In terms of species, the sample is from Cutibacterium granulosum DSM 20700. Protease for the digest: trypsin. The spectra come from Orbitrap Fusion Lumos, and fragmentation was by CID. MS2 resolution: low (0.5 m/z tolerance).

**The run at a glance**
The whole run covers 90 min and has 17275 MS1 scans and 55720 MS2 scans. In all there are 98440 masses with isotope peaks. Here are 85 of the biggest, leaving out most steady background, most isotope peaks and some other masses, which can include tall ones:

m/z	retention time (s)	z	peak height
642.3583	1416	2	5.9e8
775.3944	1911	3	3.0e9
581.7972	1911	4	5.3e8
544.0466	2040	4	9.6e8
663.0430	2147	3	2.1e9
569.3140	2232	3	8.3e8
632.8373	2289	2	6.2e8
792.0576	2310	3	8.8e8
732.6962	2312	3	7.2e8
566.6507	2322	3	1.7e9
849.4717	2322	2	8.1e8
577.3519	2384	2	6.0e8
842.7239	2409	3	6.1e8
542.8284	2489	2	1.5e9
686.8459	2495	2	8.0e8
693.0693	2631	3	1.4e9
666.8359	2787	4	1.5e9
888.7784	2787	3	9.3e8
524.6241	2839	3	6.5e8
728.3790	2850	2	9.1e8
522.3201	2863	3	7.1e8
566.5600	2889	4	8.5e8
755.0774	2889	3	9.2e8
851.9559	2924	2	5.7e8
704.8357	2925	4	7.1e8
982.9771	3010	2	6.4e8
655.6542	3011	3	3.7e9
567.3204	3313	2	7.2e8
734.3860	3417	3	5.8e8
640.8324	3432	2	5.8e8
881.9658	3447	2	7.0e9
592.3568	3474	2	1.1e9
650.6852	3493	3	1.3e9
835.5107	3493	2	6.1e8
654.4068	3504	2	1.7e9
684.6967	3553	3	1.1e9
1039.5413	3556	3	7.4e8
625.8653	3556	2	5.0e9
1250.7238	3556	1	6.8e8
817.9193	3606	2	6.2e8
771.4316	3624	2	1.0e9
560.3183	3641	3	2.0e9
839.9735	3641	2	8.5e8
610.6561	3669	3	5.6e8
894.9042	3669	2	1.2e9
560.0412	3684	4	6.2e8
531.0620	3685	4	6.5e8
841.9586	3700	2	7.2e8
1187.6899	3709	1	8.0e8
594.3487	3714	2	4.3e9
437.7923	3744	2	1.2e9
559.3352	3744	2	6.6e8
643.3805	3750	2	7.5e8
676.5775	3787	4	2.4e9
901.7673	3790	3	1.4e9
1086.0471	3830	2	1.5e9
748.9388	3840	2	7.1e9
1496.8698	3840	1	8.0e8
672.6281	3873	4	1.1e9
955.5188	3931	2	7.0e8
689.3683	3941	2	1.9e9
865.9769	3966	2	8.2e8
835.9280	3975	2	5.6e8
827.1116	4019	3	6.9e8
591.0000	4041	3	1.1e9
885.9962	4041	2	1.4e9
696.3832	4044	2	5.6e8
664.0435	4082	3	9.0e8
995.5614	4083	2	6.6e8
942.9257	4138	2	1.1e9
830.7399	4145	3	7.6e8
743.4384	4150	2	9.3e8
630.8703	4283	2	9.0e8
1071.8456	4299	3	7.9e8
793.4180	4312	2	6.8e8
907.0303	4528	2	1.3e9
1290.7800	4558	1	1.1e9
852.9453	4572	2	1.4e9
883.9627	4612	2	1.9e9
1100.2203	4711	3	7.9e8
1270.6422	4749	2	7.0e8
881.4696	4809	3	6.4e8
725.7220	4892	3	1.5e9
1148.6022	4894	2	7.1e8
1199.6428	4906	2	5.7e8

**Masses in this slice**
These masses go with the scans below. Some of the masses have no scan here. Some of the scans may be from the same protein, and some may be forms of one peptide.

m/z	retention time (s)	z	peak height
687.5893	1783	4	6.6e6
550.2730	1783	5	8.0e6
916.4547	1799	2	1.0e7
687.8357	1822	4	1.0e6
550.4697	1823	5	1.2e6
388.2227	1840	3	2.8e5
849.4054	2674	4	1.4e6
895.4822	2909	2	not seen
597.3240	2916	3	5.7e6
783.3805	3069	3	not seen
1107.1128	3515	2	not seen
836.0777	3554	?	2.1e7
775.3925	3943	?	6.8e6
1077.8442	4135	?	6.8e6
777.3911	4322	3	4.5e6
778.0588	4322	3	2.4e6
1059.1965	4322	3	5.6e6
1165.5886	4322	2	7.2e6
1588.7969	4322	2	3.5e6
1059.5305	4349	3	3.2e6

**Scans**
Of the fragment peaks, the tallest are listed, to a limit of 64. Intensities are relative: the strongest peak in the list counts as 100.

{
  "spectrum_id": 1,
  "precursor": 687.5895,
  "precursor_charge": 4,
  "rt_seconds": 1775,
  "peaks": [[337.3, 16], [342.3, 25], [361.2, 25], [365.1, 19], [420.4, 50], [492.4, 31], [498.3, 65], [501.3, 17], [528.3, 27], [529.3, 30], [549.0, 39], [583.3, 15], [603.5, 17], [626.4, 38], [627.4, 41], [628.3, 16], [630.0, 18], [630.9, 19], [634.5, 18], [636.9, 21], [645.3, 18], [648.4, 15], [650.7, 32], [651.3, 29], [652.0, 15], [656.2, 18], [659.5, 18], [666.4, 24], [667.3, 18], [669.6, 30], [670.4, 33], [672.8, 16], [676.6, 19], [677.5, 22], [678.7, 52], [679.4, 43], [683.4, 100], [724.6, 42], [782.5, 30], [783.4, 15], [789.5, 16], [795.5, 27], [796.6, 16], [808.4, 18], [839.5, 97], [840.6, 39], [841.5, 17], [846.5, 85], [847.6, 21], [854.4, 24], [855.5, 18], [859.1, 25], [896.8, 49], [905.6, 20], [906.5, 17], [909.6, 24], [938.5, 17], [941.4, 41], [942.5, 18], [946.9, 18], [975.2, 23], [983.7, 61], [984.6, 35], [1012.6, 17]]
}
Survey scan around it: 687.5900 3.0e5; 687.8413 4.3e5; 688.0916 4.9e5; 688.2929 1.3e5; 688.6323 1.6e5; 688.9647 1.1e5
Annotation:
mz,ion
361.2,y3 +VSR
498.3,y4 +H
626.4,y5 +Q
683.4,y6 +G
342.3,y6²⁺
782.5,y7 +V
839.5,y8 +G
420.4,y8²⁺
938.5,y9 +V
724.6,y14²⁺
528.3,b5
627.4,b6 +V
905.6,b17²⁺
983.7,b19²⁺ +VG
666.4,y6-NH3
337.3,a4
628.3,b6+i
783.4,y7+i
840.6,y8+i
Assignment: IGGHYVTTGYNHASSYTVGVGQHVSR
Probability: 0.99
Source protein: Peptidase M23 family protein (H641_02357, U1GI58)

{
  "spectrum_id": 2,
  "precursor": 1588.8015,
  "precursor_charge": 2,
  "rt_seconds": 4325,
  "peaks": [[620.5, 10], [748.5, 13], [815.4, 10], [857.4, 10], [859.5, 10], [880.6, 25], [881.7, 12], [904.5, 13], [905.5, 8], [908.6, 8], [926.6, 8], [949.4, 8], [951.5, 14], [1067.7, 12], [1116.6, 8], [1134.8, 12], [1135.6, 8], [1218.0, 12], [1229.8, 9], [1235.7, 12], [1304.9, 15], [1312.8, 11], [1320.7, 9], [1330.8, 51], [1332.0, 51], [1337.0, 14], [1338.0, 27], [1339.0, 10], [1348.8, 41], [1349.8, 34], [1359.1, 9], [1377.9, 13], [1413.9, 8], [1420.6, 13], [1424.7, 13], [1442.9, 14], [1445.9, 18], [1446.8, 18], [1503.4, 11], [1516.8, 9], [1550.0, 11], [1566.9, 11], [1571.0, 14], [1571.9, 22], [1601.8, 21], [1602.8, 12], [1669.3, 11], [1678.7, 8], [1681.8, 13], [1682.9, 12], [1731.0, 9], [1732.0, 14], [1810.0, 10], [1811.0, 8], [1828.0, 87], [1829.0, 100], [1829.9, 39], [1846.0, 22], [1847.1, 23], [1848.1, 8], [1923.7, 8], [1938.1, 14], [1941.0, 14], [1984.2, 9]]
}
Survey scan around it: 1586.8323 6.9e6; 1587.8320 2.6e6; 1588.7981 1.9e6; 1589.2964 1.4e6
Annotation:
mz,ion
620.5,y6
880.6,y8 +FI
1229.8,y11 +YAD
1330.8,y12 +T
1601.8,y15 +GVD
1828.0,y17 +PE
1941.0,y18 +L
748.5,b7
904.5,b9 +GV
1134.8,b11 +TE
1235.7,b12 +T
1348.8,b13 +L
1445.9,b14 +P
1846.0,b18
1312.8,y12-H2O
1116.6,b11-H2O
1731.0,b17 or y16
881.7,y8+i
1135.6,b11+i
1349.8,b13+i
1446.8,b14+i
1602.8,y15+i
1829.0,y17+i
1847.1,b18+i
Assignment: TAHIPEVGVTETLPEGVDTYADFIGSTIDK as its M+1 isotope
Probability: 0.90
Source protein: Periplasmic solute binding family protein (H641_07637, U1F8E7)

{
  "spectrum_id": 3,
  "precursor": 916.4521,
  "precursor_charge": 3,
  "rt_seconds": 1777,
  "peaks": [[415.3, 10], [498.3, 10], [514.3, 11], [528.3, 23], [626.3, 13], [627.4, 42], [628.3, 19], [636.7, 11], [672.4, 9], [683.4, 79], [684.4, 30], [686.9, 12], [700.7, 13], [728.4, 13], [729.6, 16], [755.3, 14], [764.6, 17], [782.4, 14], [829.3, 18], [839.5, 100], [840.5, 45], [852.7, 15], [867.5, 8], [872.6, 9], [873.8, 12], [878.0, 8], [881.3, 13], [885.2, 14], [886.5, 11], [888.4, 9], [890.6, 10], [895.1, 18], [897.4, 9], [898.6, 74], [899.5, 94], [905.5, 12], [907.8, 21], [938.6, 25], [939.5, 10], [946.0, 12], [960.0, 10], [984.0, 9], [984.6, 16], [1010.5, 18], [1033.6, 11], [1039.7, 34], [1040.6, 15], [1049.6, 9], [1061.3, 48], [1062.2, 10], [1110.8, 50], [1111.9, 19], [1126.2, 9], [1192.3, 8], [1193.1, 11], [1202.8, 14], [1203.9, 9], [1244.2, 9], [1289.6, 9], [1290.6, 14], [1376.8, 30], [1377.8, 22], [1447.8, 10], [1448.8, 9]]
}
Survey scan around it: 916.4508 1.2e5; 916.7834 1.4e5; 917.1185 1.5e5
The same neutral mass as scan 1, at another charge and at about the same time. Recurring here: that scan's b6, b17²⁺, y4, y5, y6, y7, y8 and y9.
Annotation:
mz,ion
498.3,y4
626.3,y5 +Q
683.4,y6 +G
782.4,y7 +V
839.5,y8 +G
938.6,y9 +V
1039.7,y10 +T
1202.8,y11 +Y
1376.8,y13 +SS
1447.8,y14 +A
960.0,y18²⁺
1010.5,y19²⁺ +T
1061.3,y20²⁺ +T
1110.8,y21²⁺ +V
1192.3,y22²⁺ +Y
528.3,b5
627.4,b6 +V
728.4,b7 +T
415.3,b8²⁺ +T
886.5,b9 +G
1049.6,b10 +Y
905.5,b17²⁺
946.0,b18-H2O²⁺
628.3,b6+i
684.4,y6+i
840.5,y8+i
939.5,y9+i
1040.6,y10+i
1203.9,y11+i
1377.8,y13+i
1448.8,y14+i
Assignment: IGGHYVTTGYNHASSYTVGVGQHVSR
Probability: 0.99
Source protein: Peptidase M23 family protein (H641_02357, U1GI58)

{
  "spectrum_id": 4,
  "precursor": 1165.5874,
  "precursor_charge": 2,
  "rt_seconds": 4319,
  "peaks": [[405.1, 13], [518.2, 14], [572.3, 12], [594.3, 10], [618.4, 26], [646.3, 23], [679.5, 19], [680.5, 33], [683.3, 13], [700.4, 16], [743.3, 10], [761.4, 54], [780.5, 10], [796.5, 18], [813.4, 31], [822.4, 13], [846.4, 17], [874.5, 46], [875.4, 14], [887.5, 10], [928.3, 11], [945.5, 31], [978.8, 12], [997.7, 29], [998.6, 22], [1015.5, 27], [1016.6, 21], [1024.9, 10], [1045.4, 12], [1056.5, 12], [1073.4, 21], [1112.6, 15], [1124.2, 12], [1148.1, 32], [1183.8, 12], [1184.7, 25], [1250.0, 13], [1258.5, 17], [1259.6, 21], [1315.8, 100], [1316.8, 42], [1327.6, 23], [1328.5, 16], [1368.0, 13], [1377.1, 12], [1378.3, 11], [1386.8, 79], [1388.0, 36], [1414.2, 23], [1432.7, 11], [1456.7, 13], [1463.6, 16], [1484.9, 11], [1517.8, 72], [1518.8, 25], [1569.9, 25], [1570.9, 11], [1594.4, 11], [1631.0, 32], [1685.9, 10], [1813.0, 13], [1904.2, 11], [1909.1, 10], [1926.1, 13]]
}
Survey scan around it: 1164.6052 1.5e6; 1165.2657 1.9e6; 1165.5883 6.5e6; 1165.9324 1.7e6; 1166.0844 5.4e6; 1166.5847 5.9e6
Annotation:
mz,ion
405.1,y3 +ETR
518.2,y4 +L
646.3,y5 +Q
761.4,y6 +D
874.5,y7 +L
945.5,y8 +A
1073.4,y9 +Q
1258.5,y11 +GQ
1315.8,y12 +G
1386.8,y13 +A
1517.8,y14 +M
1631.0,y15 +L
1045.4,y19²⁺
700.4,b6
813.4,b7 +L
1015.5,b9 +MA
1456.7,b14
1569.9,b15 +L
1813.0,b17 +DQ
1926.1,b18 +L
1056.5,y9-NH3
1184.7,y10-NH3
683.3,b6-NH3
796.5,b7-NH3
997.7,b9-H2O
1112.6,b11-NH3
875.4,y7+i
1016.6,b9+i
1316.8,y12+i
1388.0,y13+i
1518.8,y14+i
1570.9,b15+i
Assignment: IQWSNALMAGGQQALDQLETR
Probability: 0.99
Source protein: Peptidase M23 family protein (H641_02357, U1GI58)

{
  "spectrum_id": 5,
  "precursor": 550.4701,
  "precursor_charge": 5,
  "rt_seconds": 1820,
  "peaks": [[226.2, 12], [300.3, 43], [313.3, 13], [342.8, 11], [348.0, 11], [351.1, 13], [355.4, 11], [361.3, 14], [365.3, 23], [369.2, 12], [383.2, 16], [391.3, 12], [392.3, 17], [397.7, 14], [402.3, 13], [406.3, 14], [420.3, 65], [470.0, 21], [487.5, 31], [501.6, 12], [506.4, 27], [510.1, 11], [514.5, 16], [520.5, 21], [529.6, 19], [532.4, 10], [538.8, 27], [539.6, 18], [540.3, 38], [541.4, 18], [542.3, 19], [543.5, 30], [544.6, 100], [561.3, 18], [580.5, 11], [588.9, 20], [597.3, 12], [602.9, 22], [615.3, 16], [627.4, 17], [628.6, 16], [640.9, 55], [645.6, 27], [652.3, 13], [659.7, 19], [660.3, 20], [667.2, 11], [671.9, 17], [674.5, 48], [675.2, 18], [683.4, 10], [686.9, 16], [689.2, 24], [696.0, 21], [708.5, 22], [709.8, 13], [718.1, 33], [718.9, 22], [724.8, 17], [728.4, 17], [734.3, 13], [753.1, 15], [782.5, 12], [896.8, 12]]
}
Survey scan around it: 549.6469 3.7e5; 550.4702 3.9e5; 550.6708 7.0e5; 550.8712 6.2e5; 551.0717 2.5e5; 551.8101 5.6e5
Against scan 3, this peptide measures about 0.98 Da heavier. Shared peaks include that scan's b6, b7, y6 and y7.
Annotation:
mz,ion
361.3,y3 +VSR
683.4,y6 +GQH
782.5,y7 +V
420.3,y8²⁺ +G
640.9,y18³⁺
674.5,y19³⁺ +T
365.3,b4
627.4,b6 +YV
728.4,b7 +T
686.9,b13²⁺
487.5,b14³⁺ +S
Assignment: IGGHYVTTGYN[Deamidated]HASSYTVGVGQHVSR
Probability: 0.70
Could also be: IGGHYVTTGYNHASSYTVGVGQ[Deamidated]HVSR 0.05
Source protein: Peptidase M23 family protein (H641_02357, U1GI58), if the peptide is right

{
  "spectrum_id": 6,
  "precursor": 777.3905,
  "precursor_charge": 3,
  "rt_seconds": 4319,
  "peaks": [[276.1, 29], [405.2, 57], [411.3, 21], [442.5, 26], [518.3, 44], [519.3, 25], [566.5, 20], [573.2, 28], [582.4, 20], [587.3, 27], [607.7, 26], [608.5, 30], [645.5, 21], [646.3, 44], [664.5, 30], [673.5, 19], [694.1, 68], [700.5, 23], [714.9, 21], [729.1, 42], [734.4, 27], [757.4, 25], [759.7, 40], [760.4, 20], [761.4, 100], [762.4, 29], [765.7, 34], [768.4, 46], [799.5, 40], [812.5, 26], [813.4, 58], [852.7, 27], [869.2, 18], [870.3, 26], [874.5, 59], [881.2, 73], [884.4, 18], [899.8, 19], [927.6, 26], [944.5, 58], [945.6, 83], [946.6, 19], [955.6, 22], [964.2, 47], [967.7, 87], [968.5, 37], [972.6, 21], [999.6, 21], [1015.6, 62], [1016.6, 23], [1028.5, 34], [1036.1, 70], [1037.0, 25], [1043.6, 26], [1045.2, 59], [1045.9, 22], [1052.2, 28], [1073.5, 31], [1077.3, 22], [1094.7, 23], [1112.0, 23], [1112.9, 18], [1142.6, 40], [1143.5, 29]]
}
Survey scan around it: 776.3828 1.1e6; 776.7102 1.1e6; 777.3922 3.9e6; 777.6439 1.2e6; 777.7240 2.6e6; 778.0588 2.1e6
Same neutral mass as scan 4, at another charge and at about the same time. Recurring here: that scan's y3, y4, y5, y6, y7, y8, y9 and y19²⁺.
Annotation:
mz,ion
276.1,y2 +TR
405.2,y3 +E
518.3,y4 +L
646.3,y5 +Q
761.4,y6 +D
874.5,y7 +L
945.6,y8 +A
1073.5,y9 +Q
694.1,y13²⁺
759.7,y14²⁺ +M
1045.2,y19²⁺
700.5,b6
813.4,b7 +L
944.5,b8 +M
1015.6,b9 +A
729.1,b14²⁺
762.4,y6+i
946.6,y8+i
1016.6,b9+i
Assignment: IQWSNALMAGGQQALDQLETR
Probability: 0.99
Source protein: Peptidase M23 family protein (H641_02357, U1GI58)

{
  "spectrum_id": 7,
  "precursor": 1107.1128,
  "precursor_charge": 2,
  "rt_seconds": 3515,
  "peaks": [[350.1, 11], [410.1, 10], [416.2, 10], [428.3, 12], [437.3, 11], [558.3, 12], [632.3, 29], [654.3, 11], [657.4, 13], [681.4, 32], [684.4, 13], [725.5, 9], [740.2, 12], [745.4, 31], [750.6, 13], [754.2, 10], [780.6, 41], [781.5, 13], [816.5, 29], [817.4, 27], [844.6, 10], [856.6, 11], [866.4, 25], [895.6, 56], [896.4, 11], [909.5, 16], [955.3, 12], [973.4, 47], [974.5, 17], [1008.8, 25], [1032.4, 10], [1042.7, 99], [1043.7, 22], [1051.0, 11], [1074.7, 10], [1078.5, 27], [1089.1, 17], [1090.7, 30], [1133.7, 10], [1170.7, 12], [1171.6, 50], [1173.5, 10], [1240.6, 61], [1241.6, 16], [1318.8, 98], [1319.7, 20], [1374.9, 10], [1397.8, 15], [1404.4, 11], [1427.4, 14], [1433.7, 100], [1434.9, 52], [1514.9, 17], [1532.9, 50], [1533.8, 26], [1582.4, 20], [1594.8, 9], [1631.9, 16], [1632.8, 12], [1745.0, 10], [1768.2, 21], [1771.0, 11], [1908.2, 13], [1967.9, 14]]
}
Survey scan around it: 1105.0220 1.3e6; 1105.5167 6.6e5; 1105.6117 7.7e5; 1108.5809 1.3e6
Annotation:
mz,ion
416.2,y3 +QLR
632.3,y5 +TD
745.4,y6 +I
816.5,y7 +A
1032.4,y9 +TD
1133.7,y10 +T
1318.8,y12 +GQ
1433.7,y13 +N[Deamidated]
1532.9,y14 +V
1631.9,y15 +V
1745.0,y16 +L
681.4,b6
780.6,b7 +V
895.6,b8 +N[Deamidated]
1397.8,b13
781.5,b7+i
896.4,b8+i
1319.7,y12+i
1434.9,y13+i
1533.8,y14+i
1632.8,y15+i
Assignment: KVQLLVVN[Deamidated]GQTTDAITDQLR
Probability: 0.98
Source protein: Periplasmic solute binding family protein (H641_07637, U1F8E7)

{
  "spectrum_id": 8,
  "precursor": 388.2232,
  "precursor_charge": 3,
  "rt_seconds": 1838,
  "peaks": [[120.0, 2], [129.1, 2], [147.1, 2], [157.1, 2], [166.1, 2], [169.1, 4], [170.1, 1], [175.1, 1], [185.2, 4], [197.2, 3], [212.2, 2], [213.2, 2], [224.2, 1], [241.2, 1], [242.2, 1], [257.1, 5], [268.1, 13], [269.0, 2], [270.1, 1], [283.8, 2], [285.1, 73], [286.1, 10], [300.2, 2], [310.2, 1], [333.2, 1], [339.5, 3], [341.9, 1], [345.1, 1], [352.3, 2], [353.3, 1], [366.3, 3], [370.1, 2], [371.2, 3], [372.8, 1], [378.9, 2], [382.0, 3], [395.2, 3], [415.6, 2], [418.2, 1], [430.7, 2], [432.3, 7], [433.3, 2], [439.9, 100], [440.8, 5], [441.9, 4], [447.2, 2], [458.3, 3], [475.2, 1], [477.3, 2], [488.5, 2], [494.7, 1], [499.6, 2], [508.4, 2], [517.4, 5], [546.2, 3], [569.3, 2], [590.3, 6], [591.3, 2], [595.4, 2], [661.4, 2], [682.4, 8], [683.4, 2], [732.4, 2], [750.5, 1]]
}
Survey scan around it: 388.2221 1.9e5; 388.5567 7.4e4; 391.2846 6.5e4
Annotation:
mz,ion
147.1,y1 +K
432.3,y3 +VW
569.3,y4 +H
682.4,y5 +L
439.9,y7²⁺ +PV
508.4,y8²⁺ +H
366.3,b6²⁺
268.1,b2-NH3
257.1,a2
285.1,b2 or y4²⁺
433.3,y3+i
683.4,y5+i
Assignment: FHPVLHVWK
Probability: 0.99
Source protein: Peptidase M23 family protein (H641_02357, U1GI58)

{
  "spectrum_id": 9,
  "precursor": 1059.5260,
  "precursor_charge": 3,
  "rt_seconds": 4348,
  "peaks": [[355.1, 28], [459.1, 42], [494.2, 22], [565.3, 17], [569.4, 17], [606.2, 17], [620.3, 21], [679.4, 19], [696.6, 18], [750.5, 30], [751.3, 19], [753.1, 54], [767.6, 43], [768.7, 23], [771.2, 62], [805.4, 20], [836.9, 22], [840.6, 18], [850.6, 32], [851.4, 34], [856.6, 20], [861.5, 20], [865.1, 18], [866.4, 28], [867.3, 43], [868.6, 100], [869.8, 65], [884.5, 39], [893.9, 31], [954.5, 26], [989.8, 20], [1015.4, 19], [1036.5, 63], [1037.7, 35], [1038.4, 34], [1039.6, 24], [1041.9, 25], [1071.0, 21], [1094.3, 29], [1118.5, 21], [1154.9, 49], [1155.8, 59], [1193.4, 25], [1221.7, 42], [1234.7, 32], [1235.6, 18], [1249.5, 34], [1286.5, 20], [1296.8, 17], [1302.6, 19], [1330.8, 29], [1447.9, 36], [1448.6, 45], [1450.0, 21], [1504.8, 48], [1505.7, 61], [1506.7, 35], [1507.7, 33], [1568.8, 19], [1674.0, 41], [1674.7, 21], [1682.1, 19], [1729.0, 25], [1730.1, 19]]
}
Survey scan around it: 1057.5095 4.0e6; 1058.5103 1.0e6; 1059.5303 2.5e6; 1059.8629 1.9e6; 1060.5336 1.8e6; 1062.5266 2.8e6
Annotation:
mz,ion
620.3,y6
805.4,b8
866.4,y16²⁺ or b17²⁺
1330.8,y12 or b13-H2O
Assignment: TAHIPEVGVTETLPEGVDTYADFIGSTIDK as its M+1 isotope
Probability: 0.55
Source protein: Periplasmic solute binding family protein (H641_07637, U1F8E7), if the peptide is right

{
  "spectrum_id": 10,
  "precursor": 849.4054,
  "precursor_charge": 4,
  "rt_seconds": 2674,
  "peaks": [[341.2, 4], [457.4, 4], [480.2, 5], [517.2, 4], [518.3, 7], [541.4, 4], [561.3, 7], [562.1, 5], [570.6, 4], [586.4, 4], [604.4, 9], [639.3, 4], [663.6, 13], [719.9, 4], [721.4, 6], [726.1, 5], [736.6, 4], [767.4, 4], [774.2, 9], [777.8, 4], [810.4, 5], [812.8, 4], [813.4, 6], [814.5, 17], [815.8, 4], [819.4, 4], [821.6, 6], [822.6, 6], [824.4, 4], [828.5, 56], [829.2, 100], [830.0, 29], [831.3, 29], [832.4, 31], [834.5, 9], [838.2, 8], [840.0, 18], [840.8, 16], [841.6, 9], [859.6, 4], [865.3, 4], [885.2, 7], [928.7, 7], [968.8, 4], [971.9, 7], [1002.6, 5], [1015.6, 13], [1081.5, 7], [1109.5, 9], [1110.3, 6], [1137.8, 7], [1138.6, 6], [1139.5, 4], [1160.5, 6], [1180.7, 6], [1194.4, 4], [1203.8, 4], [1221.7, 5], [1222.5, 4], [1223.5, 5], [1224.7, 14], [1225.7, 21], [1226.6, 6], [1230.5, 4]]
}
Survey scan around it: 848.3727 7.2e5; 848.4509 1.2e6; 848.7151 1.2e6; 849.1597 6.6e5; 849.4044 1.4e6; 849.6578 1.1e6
Annotation: nothing assigned
Assignment: unassigned

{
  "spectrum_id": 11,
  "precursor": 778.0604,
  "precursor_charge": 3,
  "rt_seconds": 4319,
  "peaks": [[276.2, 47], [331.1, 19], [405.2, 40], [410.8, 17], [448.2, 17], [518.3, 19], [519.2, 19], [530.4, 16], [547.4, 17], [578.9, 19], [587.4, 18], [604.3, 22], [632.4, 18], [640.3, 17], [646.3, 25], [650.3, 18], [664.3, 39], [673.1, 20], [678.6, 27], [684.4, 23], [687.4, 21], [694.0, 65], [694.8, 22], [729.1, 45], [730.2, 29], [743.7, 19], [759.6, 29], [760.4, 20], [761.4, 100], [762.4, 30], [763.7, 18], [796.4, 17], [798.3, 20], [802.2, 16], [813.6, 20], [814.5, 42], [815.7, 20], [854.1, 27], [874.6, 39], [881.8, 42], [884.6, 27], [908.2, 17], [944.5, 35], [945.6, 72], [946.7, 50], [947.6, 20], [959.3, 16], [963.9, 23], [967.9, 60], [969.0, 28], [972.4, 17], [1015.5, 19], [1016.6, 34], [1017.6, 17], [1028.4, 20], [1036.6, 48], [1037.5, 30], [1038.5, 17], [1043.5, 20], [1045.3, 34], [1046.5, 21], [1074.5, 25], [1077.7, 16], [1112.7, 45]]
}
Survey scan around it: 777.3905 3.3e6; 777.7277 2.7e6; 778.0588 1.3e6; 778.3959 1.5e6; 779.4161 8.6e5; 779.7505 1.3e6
Annotation:
mz,ion
276.2,y2 +TR
405.2,y3 +E
518.3,y4 +L
646.3,y5 +Q
761.4,y6 +D
874.6,y7 +L
945.6,y8 +A
759.6,y14²⁺
1045.3,y19²⁺
813.6,b7
944.5,b8 +M
1015.5,b9 +A
729.1,b14²⁺
963.9,b18²⁺
1028.4,b19²⁺ +E
762.4,y6+i
946.7,y8+i
Assignment: IQWSNALMAGGQQALDQLETR as its M+2 isotope
Probability: 0.90
Source protein: Peptidase M23 family protein (H641_02357, U1GI58)

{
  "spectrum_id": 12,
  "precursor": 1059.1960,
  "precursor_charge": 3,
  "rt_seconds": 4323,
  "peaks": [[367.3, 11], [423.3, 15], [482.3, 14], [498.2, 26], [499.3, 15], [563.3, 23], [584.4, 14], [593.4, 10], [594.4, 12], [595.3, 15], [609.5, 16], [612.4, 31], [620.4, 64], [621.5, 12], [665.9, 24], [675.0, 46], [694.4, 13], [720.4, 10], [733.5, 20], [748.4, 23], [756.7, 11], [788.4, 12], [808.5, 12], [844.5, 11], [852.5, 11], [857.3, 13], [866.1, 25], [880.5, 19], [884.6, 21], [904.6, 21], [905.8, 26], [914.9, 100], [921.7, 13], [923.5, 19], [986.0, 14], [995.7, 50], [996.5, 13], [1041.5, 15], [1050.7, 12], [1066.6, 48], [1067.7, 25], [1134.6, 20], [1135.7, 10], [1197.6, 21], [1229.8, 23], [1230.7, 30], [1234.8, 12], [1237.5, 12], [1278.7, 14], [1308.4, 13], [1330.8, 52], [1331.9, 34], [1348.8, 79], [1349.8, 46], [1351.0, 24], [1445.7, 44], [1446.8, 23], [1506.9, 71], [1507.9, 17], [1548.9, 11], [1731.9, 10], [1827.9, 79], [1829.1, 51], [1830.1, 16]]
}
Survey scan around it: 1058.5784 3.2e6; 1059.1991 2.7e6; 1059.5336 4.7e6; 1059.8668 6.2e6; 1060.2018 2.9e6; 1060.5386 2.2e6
Annotation:
mz,ion
563.3,y5
620.4,y6 +G
733.5,y7 +I
367.3,y7²⁺
880.5,y8 +F
995.7,y9 +D
1066.6,y10 +A
1330.8,y12 +TY
1445.7,y13 +D
1827.9,y17
914.9,y17²⁺
423.3,b4
748.4,b7 +PEV
904.6,b9 +GV
1134.6,b11 +TE
1348.8,b13 +TL
675.0,b13²⁺
923.5,b18²⁺
1278.7,b24²⁺
665.9,y12²⁺ or b13-H2O²⁺
866.1,y16²⁺ or b17²⁺
621.5,y6+i
996.5,y9+i
1067.7,y10+i
1135.7,b11+i
1331.9,y12+i
1349.8,b13+i
1446.8,y13+i
1829.1,y17+i
Assignment: TAHIPEVGVTETLPEGVDTYADFIGSTIDK
Probability: 0.99
Source protein: Periplasmic solute binding family protein (H641_07637, U1F8E7)

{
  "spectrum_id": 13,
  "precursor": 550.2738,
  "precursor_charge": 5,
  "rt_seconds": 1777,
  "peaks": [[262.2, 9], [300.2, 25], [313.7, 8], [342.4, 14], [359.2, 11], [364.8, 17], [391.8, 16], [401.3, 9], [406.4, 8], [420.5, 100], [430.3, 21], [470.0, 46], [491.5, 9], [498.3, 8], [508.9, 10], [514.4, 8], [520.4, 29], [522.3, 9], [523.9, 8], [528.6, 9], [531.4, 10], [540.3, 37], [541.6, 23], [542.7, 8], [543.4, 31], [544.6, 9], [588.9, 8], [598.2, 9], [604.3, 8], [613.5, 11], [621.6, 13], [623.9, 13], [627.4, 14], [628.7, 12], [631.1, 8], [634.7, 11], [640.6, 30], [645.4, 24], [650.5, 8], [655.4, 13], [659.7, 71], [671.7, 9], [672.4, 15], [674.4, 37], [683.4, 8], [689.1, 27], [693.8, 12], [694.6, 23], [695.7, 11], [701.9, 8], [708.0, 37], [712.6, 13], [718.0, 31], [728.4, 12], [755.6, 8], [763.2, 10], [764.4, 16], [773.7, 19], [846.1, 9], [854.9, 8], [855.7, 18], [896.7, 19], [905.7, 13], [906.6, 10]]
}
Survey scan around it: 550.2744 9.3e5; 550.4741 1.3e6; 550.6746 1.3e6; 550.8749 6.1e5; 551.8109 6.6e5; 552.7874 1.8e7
The same neutral mass as scan 3, at another charge and at about the same time. Shared peaks include that scan's b6, b7, b17²⁺, y4 and y6.
Annotation:
mz,ion
262.2,y2 +SR
498.3,y4 +HV
313.7,y5²⁺ +Q
683.4,y6 +G
342.4,y6²⁺
420.5,y8²⁺ +GV
470.0,y9²⁺ +V
520.4,y10²⁺ +T
674.4,y19³⁺
627.4,b6
728.4,b7 +T
364.8,b7²⁺
773.7,b15²⁺
854.9,b16²⁺ +Y
905.7,b17²⁺ +T
708.0,y20³⁺ or b21³⁺
764.4,y7-H2O or b15-H2O²⁺
Assignment: IGGHYVTTGYNHASSYTVGVGQHVSR
Probability: 0.99
Source protein: Peptidase M23 family protein (H641_02357, U1GI58)

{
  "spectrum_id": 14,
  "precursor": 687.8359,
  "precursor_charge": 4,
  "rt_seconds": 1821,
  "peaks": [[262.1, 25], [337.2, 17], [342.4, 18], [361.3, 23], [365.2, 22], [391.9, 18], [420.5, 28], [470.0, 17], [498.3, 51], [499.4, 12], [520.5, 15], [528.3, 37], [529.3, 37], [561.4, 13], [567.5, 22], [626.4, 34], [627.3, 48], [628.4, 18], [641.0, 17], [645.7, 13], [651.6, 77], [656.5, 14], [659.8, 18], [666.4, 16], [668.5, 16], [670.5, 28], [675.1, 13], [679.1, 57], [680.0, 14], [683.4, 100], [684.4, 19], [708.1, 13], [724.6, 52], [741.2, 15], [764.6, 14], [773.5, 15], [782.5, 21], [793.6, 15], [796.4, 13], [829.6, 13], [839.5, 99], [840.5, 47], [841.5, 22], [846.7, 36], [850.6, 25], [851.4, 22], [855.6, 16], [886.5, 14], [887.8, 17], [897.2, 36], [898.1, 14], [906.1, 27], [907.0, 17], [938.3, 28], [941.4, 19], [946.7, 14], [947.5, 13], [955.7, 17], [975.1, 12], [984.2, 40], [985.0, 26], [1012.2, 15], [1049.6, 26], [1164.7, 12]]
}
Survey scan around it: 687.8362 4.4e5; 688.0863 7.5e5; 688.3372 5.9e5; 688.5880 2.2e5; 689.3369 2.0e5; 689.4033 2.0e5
Compared with scan 3, this peptide measures about 0.98 Da heavier. The peaks in common include scan 3's b6, b9, b10, y4, y5, y6, y7 and y8.
Annotation:
mz,ion
262.1,y2 +SR
361.3,y3 +V
498.3,y4 +H
626.4,y5 +Q
683.4,y6 +G
342.4,y6²⁺
782.5,y7 +V
391.9,y7²⁺
839.5,y8 +G
420.5,y8²⁺
470.0,y9²⁺ +V
520.5,y10²⁺ +T
724.6,y14²⁺
850.6,y16²⁺ +N[Deamidated]H
641.0,y18³⁺ +GY
365.2,b4
528.3,b5 +Y
627.3,b6 +V
886.5,b9 +TTG
1049.6,b10 +Y
1164.7,b11 +N[Deamidated]
651.6,b12²⁺ +H
855.6,b16²⁺
906.1,b17²⁺ +T
955.7,b18²⁺ +V
984.2,b19²⁺ +G
666.4,y6-NH3
897.2,b17-H2O²⁺
975.1,b19-H2O²⁺
337.2,a4
499.4,y4+i
628.4,b6+i
684.4,y6+i
840.5,y8+i
Assignment: IGGHYVTTGYN[Deamidated]HASSYTVGVGQHVSR
Probability: 0.90
Source protein: Peptidase M23 family protein (H641_02357, U1GI58)

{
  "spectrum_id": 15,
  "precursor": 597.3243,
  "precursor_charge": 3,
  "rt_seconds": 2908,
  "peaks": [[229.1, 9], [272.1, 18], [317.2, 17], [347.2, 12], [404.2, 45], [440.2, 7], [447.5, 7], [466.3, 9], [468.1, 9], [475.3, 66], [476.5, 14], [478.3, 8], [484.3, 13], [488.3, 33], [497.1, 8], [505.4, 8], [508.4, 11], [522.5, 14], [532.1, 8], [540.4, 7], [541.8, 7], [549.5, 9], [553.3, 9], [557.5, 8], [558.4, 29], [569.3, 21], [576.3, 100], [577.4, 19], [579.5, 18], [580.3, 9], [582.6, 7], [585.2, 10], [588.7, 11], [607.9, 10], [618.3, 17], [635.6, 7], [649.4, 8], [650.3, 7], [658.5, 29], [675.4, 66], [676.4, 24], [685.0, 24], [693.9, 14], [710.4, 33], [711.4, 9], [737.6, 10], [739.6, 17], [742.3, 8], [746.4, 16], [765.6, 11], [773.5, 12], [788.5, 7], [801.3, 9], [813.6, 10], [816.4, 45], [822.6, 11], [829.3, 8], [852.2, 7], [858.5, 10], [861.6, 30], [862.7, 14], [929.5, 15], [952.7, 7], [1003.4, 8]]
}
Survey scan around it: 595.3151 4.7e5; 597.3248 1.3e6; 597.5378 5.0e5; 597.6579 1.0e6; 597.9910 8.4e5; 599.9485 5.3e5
Annotation:
mz,ion
317.2,y3 +GLK
404.2,y4 +S
475.3,y5 +A
576.3,y6 +T
675.4,y7 +V
746.4,y8 +A
861.6,y9 +D
488.3,y10²⁺ +I
852.2,y17²⁺
505.4,b5
816.4,b8 +PTL
929.5,b9 +I
607.9,b12²⁺ +DAV
693.9,b14²⁺ +TA
737.6,b15²⁺ +S
822.6,b17²⁺ +GL
272.1,b3-H2O
649.4,b13-H2O²⁺
685.0,b14-H2O²⁺
813.6,b17-H2O²⁺
788.5,a8
558.4,b11²⁺ or y6-H2O
658.5,b13²⁺ or y7-NH3
476.5,y5+i
577.4,y6+i
676.4,y7+i
862.7,y9+i
Assignment: SSDSKPTLIDAVTASGLK
Probability: 0.99
Source protein: Periplasmic solute binding family protein (H641_07637, U1F8E7)

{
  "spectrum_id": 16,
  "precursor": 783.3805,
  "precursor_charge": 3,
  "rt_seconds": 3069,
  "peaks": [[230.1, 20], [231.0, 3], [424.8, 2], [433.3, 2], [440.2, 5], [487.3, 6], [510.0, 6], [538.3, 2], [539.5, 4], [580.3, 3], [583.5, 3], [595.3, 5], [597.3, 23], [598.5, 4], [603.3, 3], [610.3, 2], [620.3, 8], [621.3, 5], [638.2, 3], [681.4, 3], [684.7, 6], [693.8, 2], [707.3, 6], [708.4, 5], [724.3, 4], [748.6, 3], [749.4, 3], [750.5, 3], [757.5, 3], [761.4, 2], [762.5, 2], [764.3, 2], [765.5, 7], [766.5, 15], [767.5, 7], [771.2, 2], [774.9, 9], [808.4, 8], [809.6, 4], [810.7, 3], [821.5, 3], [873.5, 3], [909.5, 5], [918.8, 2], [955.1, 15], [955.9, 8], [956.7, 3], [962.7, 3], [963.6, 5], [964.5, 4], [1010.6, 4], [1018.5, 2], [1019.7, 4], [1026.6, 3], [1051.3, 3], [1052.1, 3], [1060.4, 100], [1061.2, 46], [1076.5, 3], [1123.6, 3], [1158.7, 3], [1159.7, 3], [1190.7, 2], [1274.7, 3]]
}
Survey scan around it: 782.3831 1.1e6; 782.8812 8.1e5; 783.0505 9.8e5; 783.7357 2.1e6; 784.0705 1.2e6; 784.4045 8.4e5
Annotation:
mz,ion
620.3,y5
707.3,y6 +S
808.4,y7 +T
1018.5,y9 +PI
538.3,y10²⁺ +G
1190.7,y11 +N[Deamidated]
693.8,y13²⁺ +PV
774.9,y14²⁺ +Y
1158.7,b10
821.5,b15²⁺
766.5,y14-H2O²⁺
809.6,y7+i
Assignment: KASSYFDYPVN[Deamidated]GPITSPYGQR
Probability: 0.50
Source protein: Peptidase M23 family protein (H641_02357, U1GI58), if the peptide is right

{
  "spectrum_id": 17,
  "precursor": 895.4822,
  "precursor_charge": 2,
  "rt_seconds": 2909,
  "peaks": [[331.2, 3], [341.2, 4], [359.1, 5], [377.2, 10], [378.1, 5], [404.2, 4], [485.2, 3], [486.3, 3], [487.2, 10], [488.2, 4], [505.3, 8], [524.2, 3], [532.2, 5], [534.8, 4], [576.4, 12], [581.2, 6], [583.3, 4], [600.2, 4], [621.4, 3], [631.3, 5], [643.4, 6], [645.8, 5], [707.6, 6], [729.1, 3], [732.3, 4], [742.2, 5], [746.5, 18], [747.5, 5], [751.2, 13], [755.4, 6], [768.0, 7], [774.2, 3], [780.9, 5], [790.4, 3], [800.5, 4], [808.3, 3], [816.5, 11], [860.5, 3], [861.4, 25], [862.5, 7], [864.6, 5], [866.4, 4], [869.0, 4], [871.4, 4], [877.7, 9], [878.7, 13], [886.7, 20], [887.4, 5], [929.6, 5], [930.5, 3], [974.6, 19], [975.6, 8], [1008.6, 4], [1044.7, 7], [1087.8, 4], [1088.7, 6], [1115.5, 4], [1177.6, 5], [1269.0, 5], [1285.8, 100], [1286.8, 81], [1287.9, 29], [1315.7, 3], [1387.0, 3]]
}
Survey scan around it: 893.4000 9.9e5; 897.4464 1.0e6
Same neutral mass as scan 15, at another charge and at about the same time. Shared peaks include that scan's b5, b8, b9, y4, y6, y8 and y9.
Annotation:
mz,ion
404.2,y4
576.4,y6 +TA
746.5,y8 +AV
861.4,y9 +D
974.6,y10 +I
1087.8,y11 +L
1285.8,y13 +PT
707.6,y14²⁺ +K
751.2,y15²⁺ +S
377.2,b4
505.3,b5 +K
816.5,b8 +PTL
929.6,b9 +I
1044.7,b10 +D
1315.7,b13 +AVT
487.2,b5-H2O
886.7,prec-H2O²⁺
488.2,b5-H2O+i
747.5,y8+i
862.5,y9+i
930.5,b9+i
975.6,y10+i
1286.8,y13+i
Assignment: SSDSKPTLIDAVTASGLK
Probability: 0.99
Source protein: Periplasmic solute binding family protein (H641_07637, U1F8E7)

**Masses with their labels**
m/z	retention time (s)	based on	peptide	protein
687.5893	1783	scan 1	IGGHYVTTGYNHASSYTVGVGQHVSR	Peptidase M23 family protein (U1GI58)
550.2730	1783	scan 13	IGGHYVTTGYNHASSYTVGVGQHVSR	Peptidase M23 family protein (U1GI58)
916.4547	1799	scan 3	IGGHYVTTGYNHASSYTVGVGQHVSR	Peptidase M23 family protein (U1GI58)
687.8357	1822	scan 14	IGGHYVTTGYN[Deamidated]HASSYTVGVGQHVSR	Peptidase M23 family protein (U1GI58)
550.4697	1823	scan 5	IGGHYVTTGYN[Deamidated]HASSYTVGVGQHVSR (uncertain)	Peptidase M23 family protein (U1GI58), if the peptide is right
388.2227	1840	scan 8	FHPVLHVWK	Peptidase M23 family protein (U1GI58)
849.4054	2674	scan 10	unknown	-
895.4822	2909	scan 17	SSDSKPTLIDAVTASGLK	Periplasmic solute binding family protein (U1F8E7)
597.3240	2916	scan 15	SSDSKPTLIDAVTASGLK	Periplasmic solute binding family protein (U1F8E7)
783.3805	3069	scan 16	KASSYFDYPVN[Deamidated]GPITSPYGQR (only a guess)	Peptidase M23 family protein (U1GI58), if the peptide is right
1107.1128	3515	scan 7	KVQLLVVN[Deamidated]GQTTDAITDQLR	Periplasmic solute binding family protein (U1F8E7)
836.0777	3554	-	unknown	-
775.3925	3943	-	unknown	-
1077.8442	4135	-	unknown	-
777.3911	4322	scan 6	IQWSNALMAGGQQALDQLETR	Peptidase M23 family protein (U1GI58)
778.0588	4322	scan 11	IQWSNALMAGGQQALDQLETR as its M+2 isotope	Peptidase M23 family protein (U1GI58)
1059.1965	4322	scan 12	TAHIPEVGVTETLPEGVDTYADFIGSTIDK	Periplasmic solute binding family protein (U1F8E7)
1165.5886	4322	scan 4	IQWSNALMAGGQQALDQLETR	Peptidase M23 family protein (U1GI58)
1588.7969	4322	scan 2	TAHIPEVGVTETLPEGVDTYADFIGSTIDK as its M+1 isotope	Periplasmic solute binding family protein (U1F8E7)
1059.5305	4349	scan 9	TAHIPEVGVTETLPEGVDTYADFIGSTIDK as its M+1 isotope (uncertain)	Periplasmic solute binding family protein (U1F8E7), if the peptide is right

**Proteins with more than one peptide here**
- Scans 1, 3, 4, 6, 8, 11, 13 and 14: 3 peptides of Peptidase M23 family protein (H641_02357, U1GI58). These scans cover residues 192-212, 413-421 and 464-489 of its 525 residues. Scans 5 and 16 may belong here too.
- Scans 2, 7, 12, 15 and 17: 3 peptides of Periplasmic solute binding family protein (H641_07637, U1F8E7). These scans cover residues 119-136, 278-297 and 302-331 of its 337 residues. Scan 9 may belong here too.